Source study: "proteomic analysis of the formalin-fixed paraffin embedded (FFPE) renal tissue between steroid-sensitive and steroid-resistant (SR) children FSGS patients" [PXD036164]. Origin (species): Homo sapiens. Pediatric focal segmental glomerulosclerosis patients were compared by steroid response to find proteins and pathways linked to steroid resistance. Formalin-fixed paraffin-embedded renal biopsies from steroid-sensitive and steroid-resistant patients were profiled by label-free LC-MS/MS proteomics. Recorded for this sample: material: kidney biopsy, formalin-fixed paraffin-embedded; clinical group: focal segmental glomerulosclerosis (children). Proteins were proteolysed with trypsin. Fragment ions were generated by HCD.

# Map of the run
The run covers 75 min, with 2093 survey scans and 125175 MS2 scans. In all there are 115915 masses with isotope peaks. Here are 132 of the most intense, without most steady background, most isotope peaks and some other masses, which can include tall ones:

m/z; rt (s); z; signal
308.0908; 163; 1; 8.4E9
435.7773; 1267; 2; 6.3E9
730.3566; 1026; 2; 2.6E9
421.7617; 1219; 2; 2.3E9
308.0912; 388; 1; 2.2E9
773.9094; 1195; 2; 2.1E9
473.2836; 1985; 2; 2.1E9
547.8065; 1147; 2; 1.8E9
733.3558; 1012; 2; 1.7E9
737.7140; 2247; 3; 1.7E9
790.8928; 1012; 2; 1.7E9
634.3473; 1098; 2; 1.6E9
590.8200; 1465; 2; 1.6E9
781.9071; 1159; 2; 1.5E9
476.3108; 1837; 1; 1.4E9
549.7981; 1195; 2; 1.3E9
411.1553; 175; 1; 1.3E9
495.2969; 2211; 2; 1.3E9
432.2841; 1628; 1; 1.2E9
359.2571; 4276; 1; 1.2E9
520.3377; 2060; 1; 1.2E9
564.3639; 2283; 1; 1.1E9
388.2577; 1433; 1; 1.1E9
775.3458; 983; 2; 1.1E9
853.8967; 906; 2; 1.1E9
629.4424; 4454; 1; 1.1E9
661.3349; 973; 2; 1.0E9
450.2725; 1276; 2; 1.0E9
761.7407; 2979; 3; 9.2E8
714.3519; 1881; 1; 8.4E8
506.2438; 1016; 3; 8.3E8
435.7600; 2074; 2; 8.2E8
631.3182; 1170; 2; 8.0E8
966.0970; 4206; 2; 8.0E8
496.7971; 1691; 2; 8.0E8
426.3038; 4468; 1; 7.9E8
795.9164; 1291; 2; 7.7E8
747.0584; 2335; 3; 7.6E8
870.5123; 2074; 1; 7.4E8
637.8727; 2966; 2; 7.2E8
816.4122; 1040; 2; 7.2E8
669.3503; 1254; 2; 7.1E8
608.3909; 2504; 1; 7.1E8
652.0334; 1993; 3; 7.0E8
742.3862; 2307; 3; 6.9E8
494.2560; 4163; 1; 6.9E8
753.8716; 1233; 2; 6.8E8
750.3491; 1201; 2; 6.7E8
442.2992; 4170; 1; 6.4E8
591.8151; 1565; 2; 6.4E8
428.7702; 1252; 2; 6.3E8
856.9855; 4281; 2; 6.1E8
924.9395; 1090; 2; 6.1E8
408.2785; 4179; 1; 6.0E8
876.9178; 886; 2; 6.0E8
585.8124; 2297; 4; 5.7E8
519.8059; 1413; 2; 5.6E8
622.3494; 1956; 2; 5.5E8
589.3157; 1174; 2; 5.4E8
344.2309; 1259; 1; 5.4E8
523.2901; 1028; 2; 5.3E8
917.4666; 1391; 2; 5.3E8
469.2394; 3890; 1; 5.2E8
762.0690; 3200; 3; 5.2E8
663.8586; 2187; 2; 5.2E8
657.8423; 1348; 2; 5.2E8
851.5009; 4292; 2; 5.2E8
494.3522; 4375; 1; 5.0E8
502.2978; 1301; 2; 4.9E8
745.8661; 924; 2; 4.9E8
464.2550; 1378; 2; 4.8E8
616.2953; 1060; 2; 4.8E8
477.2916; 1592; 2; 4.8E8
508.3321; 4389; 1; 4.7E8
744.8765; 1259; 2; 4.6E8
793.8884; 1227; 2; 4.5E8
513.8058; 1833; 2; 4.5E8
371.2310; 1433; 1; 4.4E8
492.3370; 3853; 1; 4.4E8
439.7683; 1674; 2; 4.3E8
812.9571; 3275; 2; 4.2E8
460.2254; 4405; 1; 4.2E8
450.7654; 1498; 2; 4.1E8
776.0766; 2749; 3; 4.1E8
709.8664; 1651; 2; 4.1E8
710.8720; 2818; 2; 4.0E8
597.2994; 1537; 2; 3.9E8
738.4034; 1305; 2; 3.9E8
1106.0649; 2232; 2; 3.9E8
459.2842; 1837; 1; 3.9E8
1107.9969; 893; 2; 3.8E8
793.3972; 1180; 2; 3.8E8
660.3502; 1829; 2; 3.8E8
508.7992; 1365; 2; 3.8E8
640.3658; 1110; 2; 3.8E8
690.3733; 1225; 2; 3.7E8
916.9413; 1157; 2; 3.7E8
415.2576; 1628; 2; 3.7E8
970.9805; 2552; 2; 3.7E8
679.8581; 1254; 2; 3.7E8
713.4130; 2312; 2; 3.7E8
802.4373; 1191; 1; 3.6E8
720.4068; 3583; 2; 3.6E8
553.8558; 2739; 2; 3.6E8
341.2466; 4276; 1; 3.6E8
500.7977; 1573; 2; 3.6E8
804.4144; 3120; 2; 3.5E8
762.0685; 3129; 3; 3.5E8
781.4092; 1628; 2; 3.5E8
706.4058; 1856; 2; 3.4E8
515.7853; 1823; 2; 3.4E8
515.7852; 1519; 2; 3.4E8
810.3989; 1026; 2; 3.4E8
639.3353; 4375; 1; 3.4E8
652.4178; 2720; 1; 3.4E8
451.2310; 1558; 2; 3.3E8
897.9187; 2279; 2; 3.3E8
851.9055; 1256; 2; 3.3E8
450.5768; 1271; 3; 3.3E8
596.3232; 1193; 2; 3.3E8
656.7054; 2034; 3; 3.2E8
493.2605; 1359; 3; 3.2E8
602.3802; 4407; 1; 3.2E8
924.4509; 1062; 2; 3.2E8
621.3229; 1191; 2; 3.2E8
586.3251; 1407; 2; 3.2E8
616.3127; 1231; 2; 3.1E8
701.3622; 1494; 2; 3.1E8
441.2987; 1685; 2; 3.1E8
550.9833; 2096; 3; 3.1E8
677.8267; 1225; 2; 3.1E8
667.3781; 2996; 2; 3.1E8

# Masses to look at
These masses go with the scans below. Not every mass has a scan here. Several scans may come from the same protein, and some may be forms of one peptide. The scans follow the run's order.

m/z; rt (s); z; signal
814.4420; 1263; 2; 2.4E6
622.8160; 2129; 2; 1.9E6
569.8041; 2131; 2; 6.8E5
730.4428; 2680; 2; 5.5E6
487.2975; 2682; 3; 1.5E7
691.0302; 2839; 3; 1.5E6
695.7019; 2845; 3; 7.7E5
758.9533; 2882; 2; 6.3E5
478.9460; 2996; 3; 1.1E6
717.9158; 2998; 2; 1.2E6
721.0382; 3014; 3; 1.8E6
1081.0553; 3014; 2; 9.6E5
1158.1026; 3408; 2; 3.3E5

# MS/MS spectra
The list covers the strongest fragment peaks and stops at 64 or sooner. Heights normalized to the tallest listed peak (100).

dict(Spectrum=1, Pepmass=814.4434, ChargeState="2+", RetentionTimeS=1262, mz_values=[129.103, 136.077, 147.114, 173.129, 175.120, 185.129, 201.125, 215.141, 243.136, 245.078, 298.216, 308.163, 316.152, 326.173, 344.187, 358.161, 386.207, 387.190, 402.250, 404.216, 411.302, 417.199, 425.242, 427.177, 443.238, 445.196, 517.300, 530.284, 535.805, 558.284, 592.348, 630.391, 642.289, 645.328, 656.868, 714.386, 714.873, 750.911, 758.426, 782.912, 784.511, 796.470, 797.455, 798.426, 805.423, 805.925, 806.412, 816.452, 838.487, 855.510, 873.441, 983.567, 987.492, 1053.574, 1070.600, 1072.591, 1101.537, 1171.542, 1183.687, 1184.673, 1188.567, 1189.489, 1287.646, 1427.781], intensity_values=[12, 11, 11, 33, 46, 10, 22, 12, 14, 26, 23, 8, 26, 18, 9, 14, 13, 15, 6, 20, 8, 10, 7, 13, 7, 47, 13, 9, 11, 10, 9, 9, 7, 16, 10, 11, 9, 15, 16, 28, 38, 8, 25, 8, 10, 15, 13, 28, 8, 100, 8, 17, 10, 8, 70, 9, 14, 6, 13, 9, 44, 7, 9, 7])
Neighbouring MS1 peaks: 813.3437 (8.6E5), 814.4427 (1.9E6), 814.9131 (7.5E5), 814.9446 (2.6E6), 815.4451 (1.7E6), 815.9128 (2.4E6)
Labelled peaks:
  175.12 y1
  855.51 y7
  983.57 y8
  1070.60 y9
  535.81 y9(2+)
  1183.69 y10
  592.35 y10(2+)
  656.87 y11(2+)
  714.39 y12(2+)
  201.13 b2
  316.15 b3
  445.20 b4
  558.28 b5
  838.49 y7-NH3
  1053.57 y9-NH3
  173.13 a2
  417.20 a4
  530.28 a5
  805.93 precursor-NH3(2+)
  215.14 internal EI-CO
  243.14 internal EI
  245.08 internal DE
  358.16 internal LDE
Proposed sequence: SLDEISQPAQELK(me)R
Posterior probability: 65%
Not ruled out: SLDEISQPAQE(me)LKR (confidence 20%); none of these (confidence 15%)
Same sequence; the site is what is uncertain.
Source protein: Collagen alpha-3(VI) chain (COL6A3, P12111)

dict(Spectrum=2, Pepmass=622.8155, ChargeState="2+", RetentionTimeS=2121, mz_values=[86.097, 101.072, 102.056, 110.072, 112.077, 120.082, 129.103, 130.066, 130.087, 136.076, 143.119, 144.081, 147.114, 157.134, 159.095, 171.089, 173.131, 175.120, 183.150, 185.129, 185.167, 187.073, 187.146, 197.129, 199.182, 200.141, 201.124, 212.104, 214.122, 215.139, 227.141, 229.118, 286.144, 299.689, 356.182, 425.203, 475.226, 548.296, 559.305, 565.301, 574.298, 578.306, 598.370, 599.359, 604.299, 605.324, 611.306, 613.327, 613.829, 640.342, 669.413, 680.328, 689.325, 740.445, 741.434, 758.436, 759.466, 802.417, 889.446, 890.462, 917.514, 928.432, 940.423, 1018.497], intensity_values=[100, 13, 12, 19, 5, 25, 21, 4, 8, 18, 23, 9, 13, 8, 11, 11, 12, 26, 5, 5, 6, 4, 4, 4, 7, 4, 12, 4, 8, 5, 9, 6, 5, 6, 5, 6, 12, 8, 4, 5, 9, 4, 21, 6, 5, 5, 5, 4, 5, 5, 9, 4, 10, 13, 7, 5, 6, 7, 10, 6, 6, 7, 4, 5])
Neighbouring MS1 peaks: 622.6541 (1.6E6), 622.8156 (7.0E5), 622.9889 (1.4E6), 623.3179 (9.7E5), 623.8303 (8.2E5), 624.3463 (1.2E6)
Labelled peaks:
  175.12 y1
  475.23 y4
  574.30 y5
  689.33 y6
  802.42 y7
  889.45 y8
  1018.50 y9
  227.14 b2
  356.18 b3
  425.20 b4-H2O
  86.10 imm(L/I)
  101.07 imm(Q)
  102.06 imm(E)
Proposed sequence: (fo)-VVESLDVGQDR
Posterior probability: 85%
Not ruled out: none of these (confidence 15%)
Source protein: Collagen alpha-3(VI) chain (COL6A3, P12111)

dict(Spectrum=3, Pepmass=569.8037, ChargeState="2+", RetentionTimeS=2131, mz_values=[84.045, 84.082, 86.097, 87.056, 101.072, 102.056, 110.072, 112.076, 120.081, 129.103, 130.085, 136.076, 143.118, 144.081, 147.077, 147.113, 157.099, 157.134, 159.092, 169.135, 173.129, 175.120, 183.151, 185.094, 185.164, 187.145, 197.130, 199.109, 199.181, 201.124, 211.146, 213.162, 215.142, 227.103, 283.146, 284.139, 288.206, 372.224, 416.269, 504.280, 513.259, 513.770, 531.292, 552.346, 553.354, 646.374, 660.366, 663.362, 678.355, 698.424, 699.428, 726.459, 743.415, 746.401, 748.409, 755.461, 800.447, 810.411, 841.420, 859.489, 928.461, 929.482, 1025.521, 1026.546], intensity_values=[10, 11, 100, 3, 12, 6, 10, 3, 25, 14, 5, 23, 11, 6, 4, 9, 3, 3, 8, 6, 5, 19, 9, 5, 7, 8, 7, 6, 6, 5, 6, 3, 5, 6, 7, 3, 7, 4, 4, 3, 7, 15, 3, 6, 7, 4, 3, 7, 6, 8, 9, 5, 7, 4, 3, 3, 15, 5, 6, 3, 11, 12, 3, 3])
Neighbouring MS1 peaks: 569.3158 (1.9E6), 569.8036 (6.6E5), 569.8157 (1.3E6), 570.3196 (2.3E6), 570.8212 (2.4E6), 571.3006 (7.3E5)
Labelled peaks:
  175.12 y1
  416.27 y3
  531.29 y4
  678.36 y5
  841.42 y6
  928.46 y7
  1025.52 y8
  513.26 y8(2+)
  211.15 b2
  183.15 a2
  157.10 internal PS-CO
  185.09 internal PS
  84.05 imm(Q-NH3)
  86.10 imm(L/I)
  101.07 imm(Q)
  120.08 imm(F)
  136.08 imm(Y)
Proposed sequence: LPSYFDLQR
Posterior probability: 99%
Source protein: T-cell activation inhibitor, mitochondrial (TCAIM, Q8N3R3)

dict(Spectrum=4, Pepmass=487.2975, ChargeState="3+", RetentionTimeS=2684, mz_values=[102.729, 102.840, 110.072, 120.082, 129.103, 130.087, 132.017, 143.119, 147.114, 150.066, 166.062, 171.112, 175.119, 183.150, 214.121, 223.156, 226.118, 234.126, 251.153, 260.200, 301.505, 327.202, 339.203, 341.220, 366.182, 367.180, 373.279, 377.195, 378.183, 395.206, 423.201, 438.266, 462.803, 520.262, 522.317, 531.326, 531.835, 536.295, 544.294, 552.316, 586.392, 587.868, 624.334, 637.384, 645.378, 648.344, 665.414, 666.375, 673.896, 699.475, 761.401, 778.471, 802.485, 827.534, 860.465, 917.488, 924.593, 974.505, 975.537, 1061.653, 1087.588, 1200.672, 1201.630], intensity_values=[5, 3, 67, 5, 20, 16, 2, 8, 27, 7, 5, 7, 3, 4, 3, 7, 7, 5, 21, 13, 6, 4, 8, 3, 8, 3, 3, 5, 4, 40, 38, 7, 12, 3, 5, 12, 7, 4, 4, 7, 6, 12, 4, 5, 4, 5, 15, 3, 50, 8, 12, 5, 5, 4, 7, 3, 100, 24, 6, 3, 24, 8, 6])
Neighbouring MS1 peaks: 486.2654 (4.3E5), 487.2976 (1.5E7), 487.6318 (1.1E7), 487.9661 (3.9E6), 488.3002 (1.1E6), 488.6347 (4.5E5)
Labelled peaks:
  147.11 y1
  260.20 y2
  373.28 y3
  586.39 y5
  699.48 y6
  827.53 y7
  924.59 y8
  462.80 y8(2+)
  1061.65 y9
  531.33 y9(2+)
  587.87 y10(2+)
  645.38 y11(2+)
  673.90 y12(2+)
  171.11 b2
  761.40 b7
  1087.59 b10
  544.29 b10(2+)
  1200.67 b11
  129.10 y1-H2O
  130.09 y1-NH3
  143.12 a2
  226.12 internal PQ
  327.20 internal IVN
  339.20 internal PQI
  341.22 internal QIV
  423.20 internal GDLH
  552.32 internal PQIVN
  110.07 imm(H)
Proposed sequence: IGDLHPQIVNLLK
Posterior probability: 99%
Source protein: Collagen alpha-3(VI) chain (COL6A3, P12111)

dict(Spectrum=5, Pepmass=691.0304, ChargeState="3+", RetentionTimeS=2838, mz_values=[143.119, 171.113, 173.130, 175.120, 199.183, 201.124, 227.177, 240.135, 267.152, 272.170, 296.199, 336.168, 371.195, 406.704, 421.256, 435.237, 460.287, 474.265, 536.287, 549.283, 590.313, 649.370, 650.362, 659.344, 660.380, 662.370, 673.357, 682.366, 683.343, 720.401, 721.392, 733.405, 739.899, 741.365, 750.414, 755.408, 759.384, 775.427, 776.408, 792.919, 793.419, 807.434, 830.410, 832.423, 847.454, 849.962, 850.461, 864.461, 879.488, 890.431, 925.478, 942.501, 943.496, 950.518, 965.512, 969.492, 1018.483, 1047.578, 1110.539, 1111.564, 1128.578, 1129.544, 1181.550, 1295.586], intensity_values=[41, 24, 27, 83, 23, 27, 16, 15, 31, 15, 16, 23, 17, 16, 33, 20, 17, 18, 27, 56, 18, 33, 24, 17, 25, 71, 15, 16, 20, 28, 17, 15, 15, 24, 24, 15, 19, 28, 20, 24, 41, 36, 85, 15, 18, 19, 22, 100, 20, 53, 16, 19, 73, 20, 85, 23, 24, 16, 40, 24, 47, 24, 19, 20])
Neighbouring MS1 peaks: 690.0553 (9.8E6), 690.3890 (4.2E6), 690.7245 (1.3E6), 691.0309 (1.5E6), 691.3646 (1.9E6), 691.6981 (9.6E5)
Labelled peaks:
  175.12 y1
  421.26 y3
  536.29 y4
  649.37 y5
  720.40 y6
  807.43 y7
  864.46 y8
  965.51 y9
  1128.58 y10
  759.38 b7
  830.41 b8
  943.50 b9
  1111.56 y10-NH3
  741.37 b7-H2O
  406.70 b8-H2O(2+)
  925.48 b9-H2O
  890.43 b17-H2O(2+)
Proposed sequence: M(ox)K(me)PLDGSALYTGSALDFVR
Posterior probability: 50%
Not ruled out: MK(me)P(ox)LDGSALYTGSALDFVR (confidence 20%); M(ox)KPLD(me)GSALYTGSALDFVR (confidence 15%); none of these (confidence 15%)
Same sequence; the site is what is uncertain.
Source protein: Collagen alpha-3(VI) chain (COL6A3, P12111)

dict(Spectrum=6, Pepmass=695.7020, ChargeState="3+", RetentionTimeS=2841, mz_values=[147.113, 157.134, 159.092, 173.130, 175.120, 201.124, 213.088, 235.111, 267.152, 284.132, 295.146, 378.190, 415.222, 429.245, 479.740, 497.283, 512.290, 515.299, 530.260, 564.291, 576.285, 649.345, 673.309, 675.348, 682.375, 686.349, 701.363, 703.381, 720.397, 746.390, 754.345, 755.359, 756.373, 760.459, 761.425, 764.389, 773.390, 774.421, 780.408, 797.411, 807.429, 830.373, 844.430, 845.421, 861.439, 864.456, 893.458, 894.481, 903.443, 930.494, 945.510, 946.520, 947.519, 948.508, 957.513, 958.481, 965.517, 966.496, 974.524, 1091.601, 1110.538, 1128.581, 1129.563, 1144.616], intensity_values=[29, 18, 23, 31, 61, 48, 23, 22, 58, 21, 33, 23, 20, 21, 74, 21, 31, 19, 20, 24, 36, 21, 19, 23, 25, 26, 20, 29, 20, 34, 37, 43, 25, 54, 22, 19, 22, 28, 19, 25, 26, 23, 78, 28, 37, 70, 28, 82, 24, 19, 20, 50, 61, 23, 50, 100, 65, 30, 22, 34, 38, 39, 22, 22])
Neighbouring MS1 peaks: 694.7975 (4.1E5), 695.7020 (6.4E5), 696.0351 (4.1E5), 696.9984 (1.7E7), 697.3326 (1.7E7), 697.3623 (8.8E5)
Labelled peaks:
  175.12 y1
  720.40 y6
  807.43 y7
  864.46 y8
  965.52 y9
  1128.58 y10
  686.35 b6
  773.39 b7
  844.43 b8
  957.51 b9
  703.38 y6-NH3
  1110.54 y10-H2O
  497.28 b4-NH3
  756.37 b7-NH3
  378.19 b7-H2O(2+)
Proposed sequence: M(ox)K(me2)PLDGSALYTGSALDFVR
Posterior probability: 60%
Not ruled out: MK(me2)P(ox)LDGSALYTGSALDFVR (confidence 25%); none of these (confidence 15%)
Same sequence; the site is what is uncertain.
Source protein: Collagen alpha-3(VI) chain (COL6A3, P12111)

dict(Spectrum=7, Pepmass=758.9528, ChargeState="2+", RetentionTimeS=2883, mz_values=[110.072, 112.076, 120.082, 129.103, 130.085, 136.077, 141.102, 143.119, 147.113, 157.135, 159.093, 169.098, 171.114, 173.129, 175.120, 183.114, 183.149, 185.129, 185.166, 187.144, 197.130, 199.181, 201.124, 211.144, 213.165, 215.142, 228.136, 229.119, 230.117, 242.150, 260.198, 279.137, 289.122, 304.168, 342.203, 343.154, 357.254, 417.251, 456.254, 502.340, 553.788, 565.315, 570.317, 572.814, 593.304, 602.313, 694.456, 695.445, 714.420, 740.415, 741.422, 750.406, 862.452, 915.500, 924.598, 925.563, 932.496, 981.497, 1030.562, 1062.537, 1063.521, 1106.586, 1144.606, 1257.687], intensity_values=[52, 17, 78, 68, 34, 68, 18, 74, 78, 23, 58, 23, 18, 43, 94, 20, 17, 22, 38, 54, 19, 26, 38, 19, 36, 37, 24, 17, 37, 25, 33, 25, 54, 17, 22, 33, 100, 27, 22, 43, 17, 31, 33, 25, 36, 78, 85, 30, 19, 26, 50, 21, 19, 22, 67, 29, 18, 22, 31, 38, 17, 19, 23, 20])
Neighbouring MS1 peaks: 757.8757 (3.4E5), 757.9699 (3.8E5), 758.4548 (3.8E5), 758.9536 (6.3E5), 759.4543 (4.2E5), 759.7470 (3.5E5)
Against scan 4, the neutral mass is about 57.02 Da heavier. The peaks in common include scan 4's y1, y2 and y8. Moved by the same mass, divided by the ion's charge: scan 4's b2 to 228.14, b10 to 1144.61, b10(2+) to 572.81, b11 to 1257.69.
Labelled peaks:
  147.11 y1
  260.20 y2
  924.60 y8
  171.11 b1
  228.14 b2
  343.15 b3
  456.25 b4
  593.30 b5
  1030.56 b9
  1144.61 b10
  572.81 b10(2+)
  1257.69 b11
  129.10 y1-H2O
  130.09 y1-NH3
  143.12 a1
  565.32 a5
  110.07 imm(H)
Proposed sequence: (cam)-IGDLHPQIVNLLK
Posterior probability: 50%
Not ruled out: IGDLH(cam)PQIVNLLK (confidence 25%); none of these (confidence 25%)
Same sequence; the site is what is uncertain.
Source protein: Collagen alpha-3(VI) chain (COL6A3, P12111), if the peptide is right

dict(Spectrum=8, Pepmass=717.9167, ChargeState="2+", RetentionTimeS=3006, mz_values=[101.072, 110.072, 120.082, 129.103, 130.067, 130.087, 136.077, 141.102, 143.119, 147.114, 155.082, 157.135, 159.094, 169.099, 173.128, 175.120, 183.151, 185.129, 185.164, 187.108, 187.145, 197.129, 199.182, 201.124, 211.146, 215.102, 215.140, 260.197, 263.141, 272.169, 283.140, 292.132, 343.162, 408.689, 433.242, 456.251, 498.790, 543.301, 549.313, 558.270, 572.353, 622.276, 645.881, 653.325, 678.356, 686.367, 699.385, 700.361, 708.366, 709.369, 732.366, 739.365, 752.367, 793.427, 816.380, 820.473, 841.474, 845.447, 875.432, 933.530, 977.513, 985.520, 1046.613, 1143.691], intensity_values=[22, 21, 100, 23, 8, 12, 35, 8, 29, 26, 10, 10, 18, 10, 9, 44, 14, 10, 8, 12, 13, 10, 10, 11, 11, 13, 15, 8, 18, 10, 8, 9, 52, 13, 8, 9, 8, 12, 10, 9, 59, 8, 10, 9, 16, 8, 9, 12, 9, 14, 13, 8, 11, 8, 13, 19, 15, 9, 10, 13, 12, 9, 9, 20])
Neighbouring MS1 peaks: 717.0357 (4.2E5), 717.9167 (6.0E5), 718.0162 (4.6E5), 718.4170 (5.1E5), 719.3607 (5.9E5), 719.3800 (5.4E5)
Labelled peaks:
  175.12 y1
  549.31 y4
  678.36 y5
  820.47 y6
  1143.69 y9
  572.35 y9(2+)
  645.88 y10(2+)
  292.13 b3
  101.07 imm(Q)
  120.08 imm(F)
Proposed sequence: SGFPLLK(me)EFVQR
Posterior probability: 90%
Source protein: Collagen alpha-3(VI) chain (COL6A3, P12111)

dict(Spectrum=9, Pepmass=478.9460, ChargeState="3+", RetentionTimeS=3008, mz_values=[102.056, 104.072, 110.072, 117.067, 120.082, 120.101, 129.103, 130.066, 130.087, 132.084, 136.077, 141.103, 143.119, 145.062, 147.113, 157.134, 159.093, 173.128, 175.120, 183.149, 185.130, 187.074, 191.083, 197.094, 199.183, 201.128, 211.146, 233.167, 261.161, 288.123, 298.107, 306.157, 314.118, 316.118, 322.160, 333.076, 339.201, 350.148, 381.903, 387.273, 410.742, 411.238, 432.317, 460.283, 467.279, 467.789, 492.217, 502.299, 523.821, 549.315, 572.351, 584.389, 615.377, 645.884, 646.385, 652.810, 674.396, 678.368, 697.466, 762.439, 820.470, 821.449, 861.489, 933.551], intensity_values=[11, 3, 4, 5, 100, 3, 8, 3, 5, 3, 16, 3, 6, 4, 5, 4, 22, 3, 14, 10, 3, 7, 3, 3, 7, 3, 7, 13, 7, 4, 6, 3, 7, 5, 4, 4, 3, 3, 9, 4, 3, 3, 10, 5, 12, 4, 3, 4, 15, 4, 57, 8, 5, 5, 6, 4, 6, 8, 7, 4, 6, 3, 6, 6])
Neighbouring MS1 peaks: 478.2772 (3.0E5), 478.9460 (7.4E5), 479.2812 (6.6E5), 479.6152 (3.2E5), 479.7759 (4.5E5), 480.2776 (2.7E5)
Same neutral mass as scan 8, in a different charge state and at about the same time. Shared peaks include that scan's y1, y4, y5, y6, y9(2+) and y10(2+).
Labelled peaks:
  175.12 y1
  549.32 y4
  678.37 y5
  820.47 y6
  410.74 y6(2+)
  933.55 y7
  467.28 y7(2+)
  523.82 y8(2+)
  572.35 y9(2+)
  381.90 y9(3+)
  645.88 y10(2+)
  674.40 y11(2+)
  145.06 b2
  117.07 a2
  183.15 internal PL-CO
  211.15 internal PL
  102.06 imm(E)
  120.08 imm(F)
  646.39 y10(2+)+i
Proposed sequence: SGFPLLK(me)EFVQR
Posterior probability: 90%
Source protein: Collagen alpha-3(VI) chain (COL6A3, P12111)

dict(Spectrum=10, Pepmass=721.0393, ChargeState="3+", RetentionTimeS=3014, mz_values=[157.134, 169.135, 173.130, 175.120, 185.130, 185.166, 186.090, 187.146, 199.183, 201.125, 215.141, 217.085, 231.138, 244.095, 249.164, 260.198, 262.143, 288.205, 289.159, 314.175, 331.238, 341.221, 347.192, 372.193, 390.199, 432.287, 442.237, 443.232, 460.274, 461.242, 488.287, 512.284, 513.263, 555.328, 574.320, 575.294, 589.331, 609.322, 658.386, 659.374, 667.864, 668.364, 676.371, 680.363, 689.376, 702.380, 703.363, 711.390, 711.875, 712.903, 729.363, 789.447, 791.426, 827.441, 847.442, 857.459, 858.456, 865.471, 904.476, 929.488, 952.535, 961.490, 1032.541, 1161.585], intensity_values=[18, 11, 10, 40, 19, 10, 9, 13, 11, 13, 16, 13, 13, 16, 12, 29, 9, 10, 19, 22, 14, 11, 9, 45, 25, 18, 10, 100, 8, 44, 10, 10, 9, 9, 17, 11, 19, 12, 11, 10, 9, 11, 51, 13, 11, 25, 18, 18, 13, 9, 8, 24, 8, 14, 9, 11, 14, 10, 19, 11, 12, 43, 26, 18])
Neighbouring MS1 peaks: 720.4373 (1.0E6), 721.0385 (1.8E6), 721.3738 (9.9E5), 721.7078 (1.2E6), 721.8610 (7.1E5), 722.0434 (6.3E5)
Labelled peaks:
  175.12 y1
  488.29 y4
  589.33 y5
  676.37 y6
  789.45 y7
  904.48 y8
  961.49 y9
  1032.54 y10
  1161.59 y11
  185.13 b2
  314.18 b3
  555.33 b5
  711.39 b7
  858.46 b8
  929.49 b9
  157.13 a2
  244.10 internal AGD
Proposed sequence: ALELQGVM(ox)AAEAGDLSTALER
Posterior probability: 98%
Source protein: Tetratricopeptide repeat protein 36 (TTC36, A6NLP5)

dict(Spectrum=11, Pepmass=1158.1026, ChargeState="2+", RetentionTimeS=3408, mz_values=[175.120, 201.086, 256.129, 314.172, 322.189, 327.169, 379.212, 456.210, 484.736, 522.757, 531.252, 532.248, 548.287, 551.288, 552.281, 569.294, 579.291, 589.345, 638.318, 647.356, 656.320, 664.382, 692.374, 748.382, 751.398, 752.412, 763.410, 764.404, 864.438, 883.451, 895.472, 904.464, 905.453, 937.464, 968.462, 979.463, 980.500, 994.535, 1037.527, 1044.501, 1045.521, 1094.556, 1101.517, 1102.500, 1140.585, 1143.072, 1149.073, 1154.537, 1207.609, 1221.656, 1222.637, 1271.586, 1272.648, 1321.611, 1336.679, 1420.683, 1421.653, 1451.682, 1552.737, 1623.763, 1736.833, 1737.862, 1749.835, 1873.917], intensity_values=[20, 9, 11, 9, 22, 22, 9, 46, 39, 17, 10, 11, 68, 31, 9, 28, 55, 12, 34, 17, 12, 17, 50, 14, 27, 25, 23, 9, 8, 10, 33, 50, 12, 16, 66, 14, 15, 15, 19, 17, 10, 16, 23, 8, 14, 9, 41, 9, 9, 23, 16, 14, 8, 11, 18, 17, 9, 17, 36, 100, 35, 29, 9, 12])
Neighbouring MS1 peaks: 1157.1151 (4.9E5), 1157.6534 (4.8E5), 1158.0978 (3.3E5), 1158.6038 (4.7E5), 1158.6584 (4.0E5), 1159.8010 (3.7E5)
Labelled peaks:
  175.12 y1
  322.19 y2
  548.29 y4
  647.36 y5
  895.47 y7
  994.54 y8
  1221.66 y10
  1336.68 y11
  1552.74 y13
  1873.92 y16
  937.46 y16(2+)
  201.09 b2
  314.17 b3
  579.29 b5
  692.37 b6
  763.41 b7
  1420.68 b13
  531.25 y4-NH3
  664.38 a6
  1149.07 precursor-H2O(2+)
  379.21 internal LQH
Proposed sequence: AELQHIATDDNLVFTVPEFR
Posterior probability: 99%
Source protein: Collagen alpha-3(VI) chain (COL6A3, P12111)

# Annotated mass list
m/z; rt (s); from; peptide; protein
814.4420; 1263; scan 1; SLDEISQPAQELK(me)R (site uncertain); COL6A3
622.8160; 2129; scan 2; (fo)-VVESLDVGQDR; COL6A3
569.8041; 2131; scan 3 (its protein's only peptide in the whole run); LPSYFDLQR; TCAIM (rests on one peptide)
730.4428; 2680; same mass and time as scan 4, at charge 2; IGDLHPQIVNLLK; COL6A3
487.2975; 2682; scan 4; IGDLHPQIVNLLK; COL6A3
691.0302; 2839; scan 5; M(ox)K(me)PLDGSALYTGSALDFVR (site uncertain); COL6A3
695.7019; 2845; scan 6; M(ox)K(me2)PLDGSALYTGSALDFVR (site uncertain); COL6A3
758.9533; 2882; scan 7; (cam)-IGDLHPQIVNLLK (uncertain); COL6A3, if the peptide is right
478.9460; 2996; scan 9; SGFPLLK(me)EFVQR; COL6A3
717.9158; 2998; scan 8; SGFPLLK(me)EFVQR; COL6A3
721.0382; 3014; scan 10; ALELQGVM(ox)AAEAGDLSTALER; TTC36
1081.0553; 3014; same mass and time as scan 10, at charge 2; ALELQGVM(ox)AAEAGDLSTALER; TTC36
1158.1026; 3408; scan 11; AELQHIATDDNLVFTVPEFR; COL6A3

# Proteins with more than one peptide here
- Scans 1, 2, 4, 5, 6, 8, 9 and 11: 6 peptides of Collagen alpha-3(VI) chain (COL6A3, P12111). These scans cover residues 387-406, 515-533, 561-574, 1002-1014 and 1042-1064 of its 3177 residues. Scan 7 may belong here too.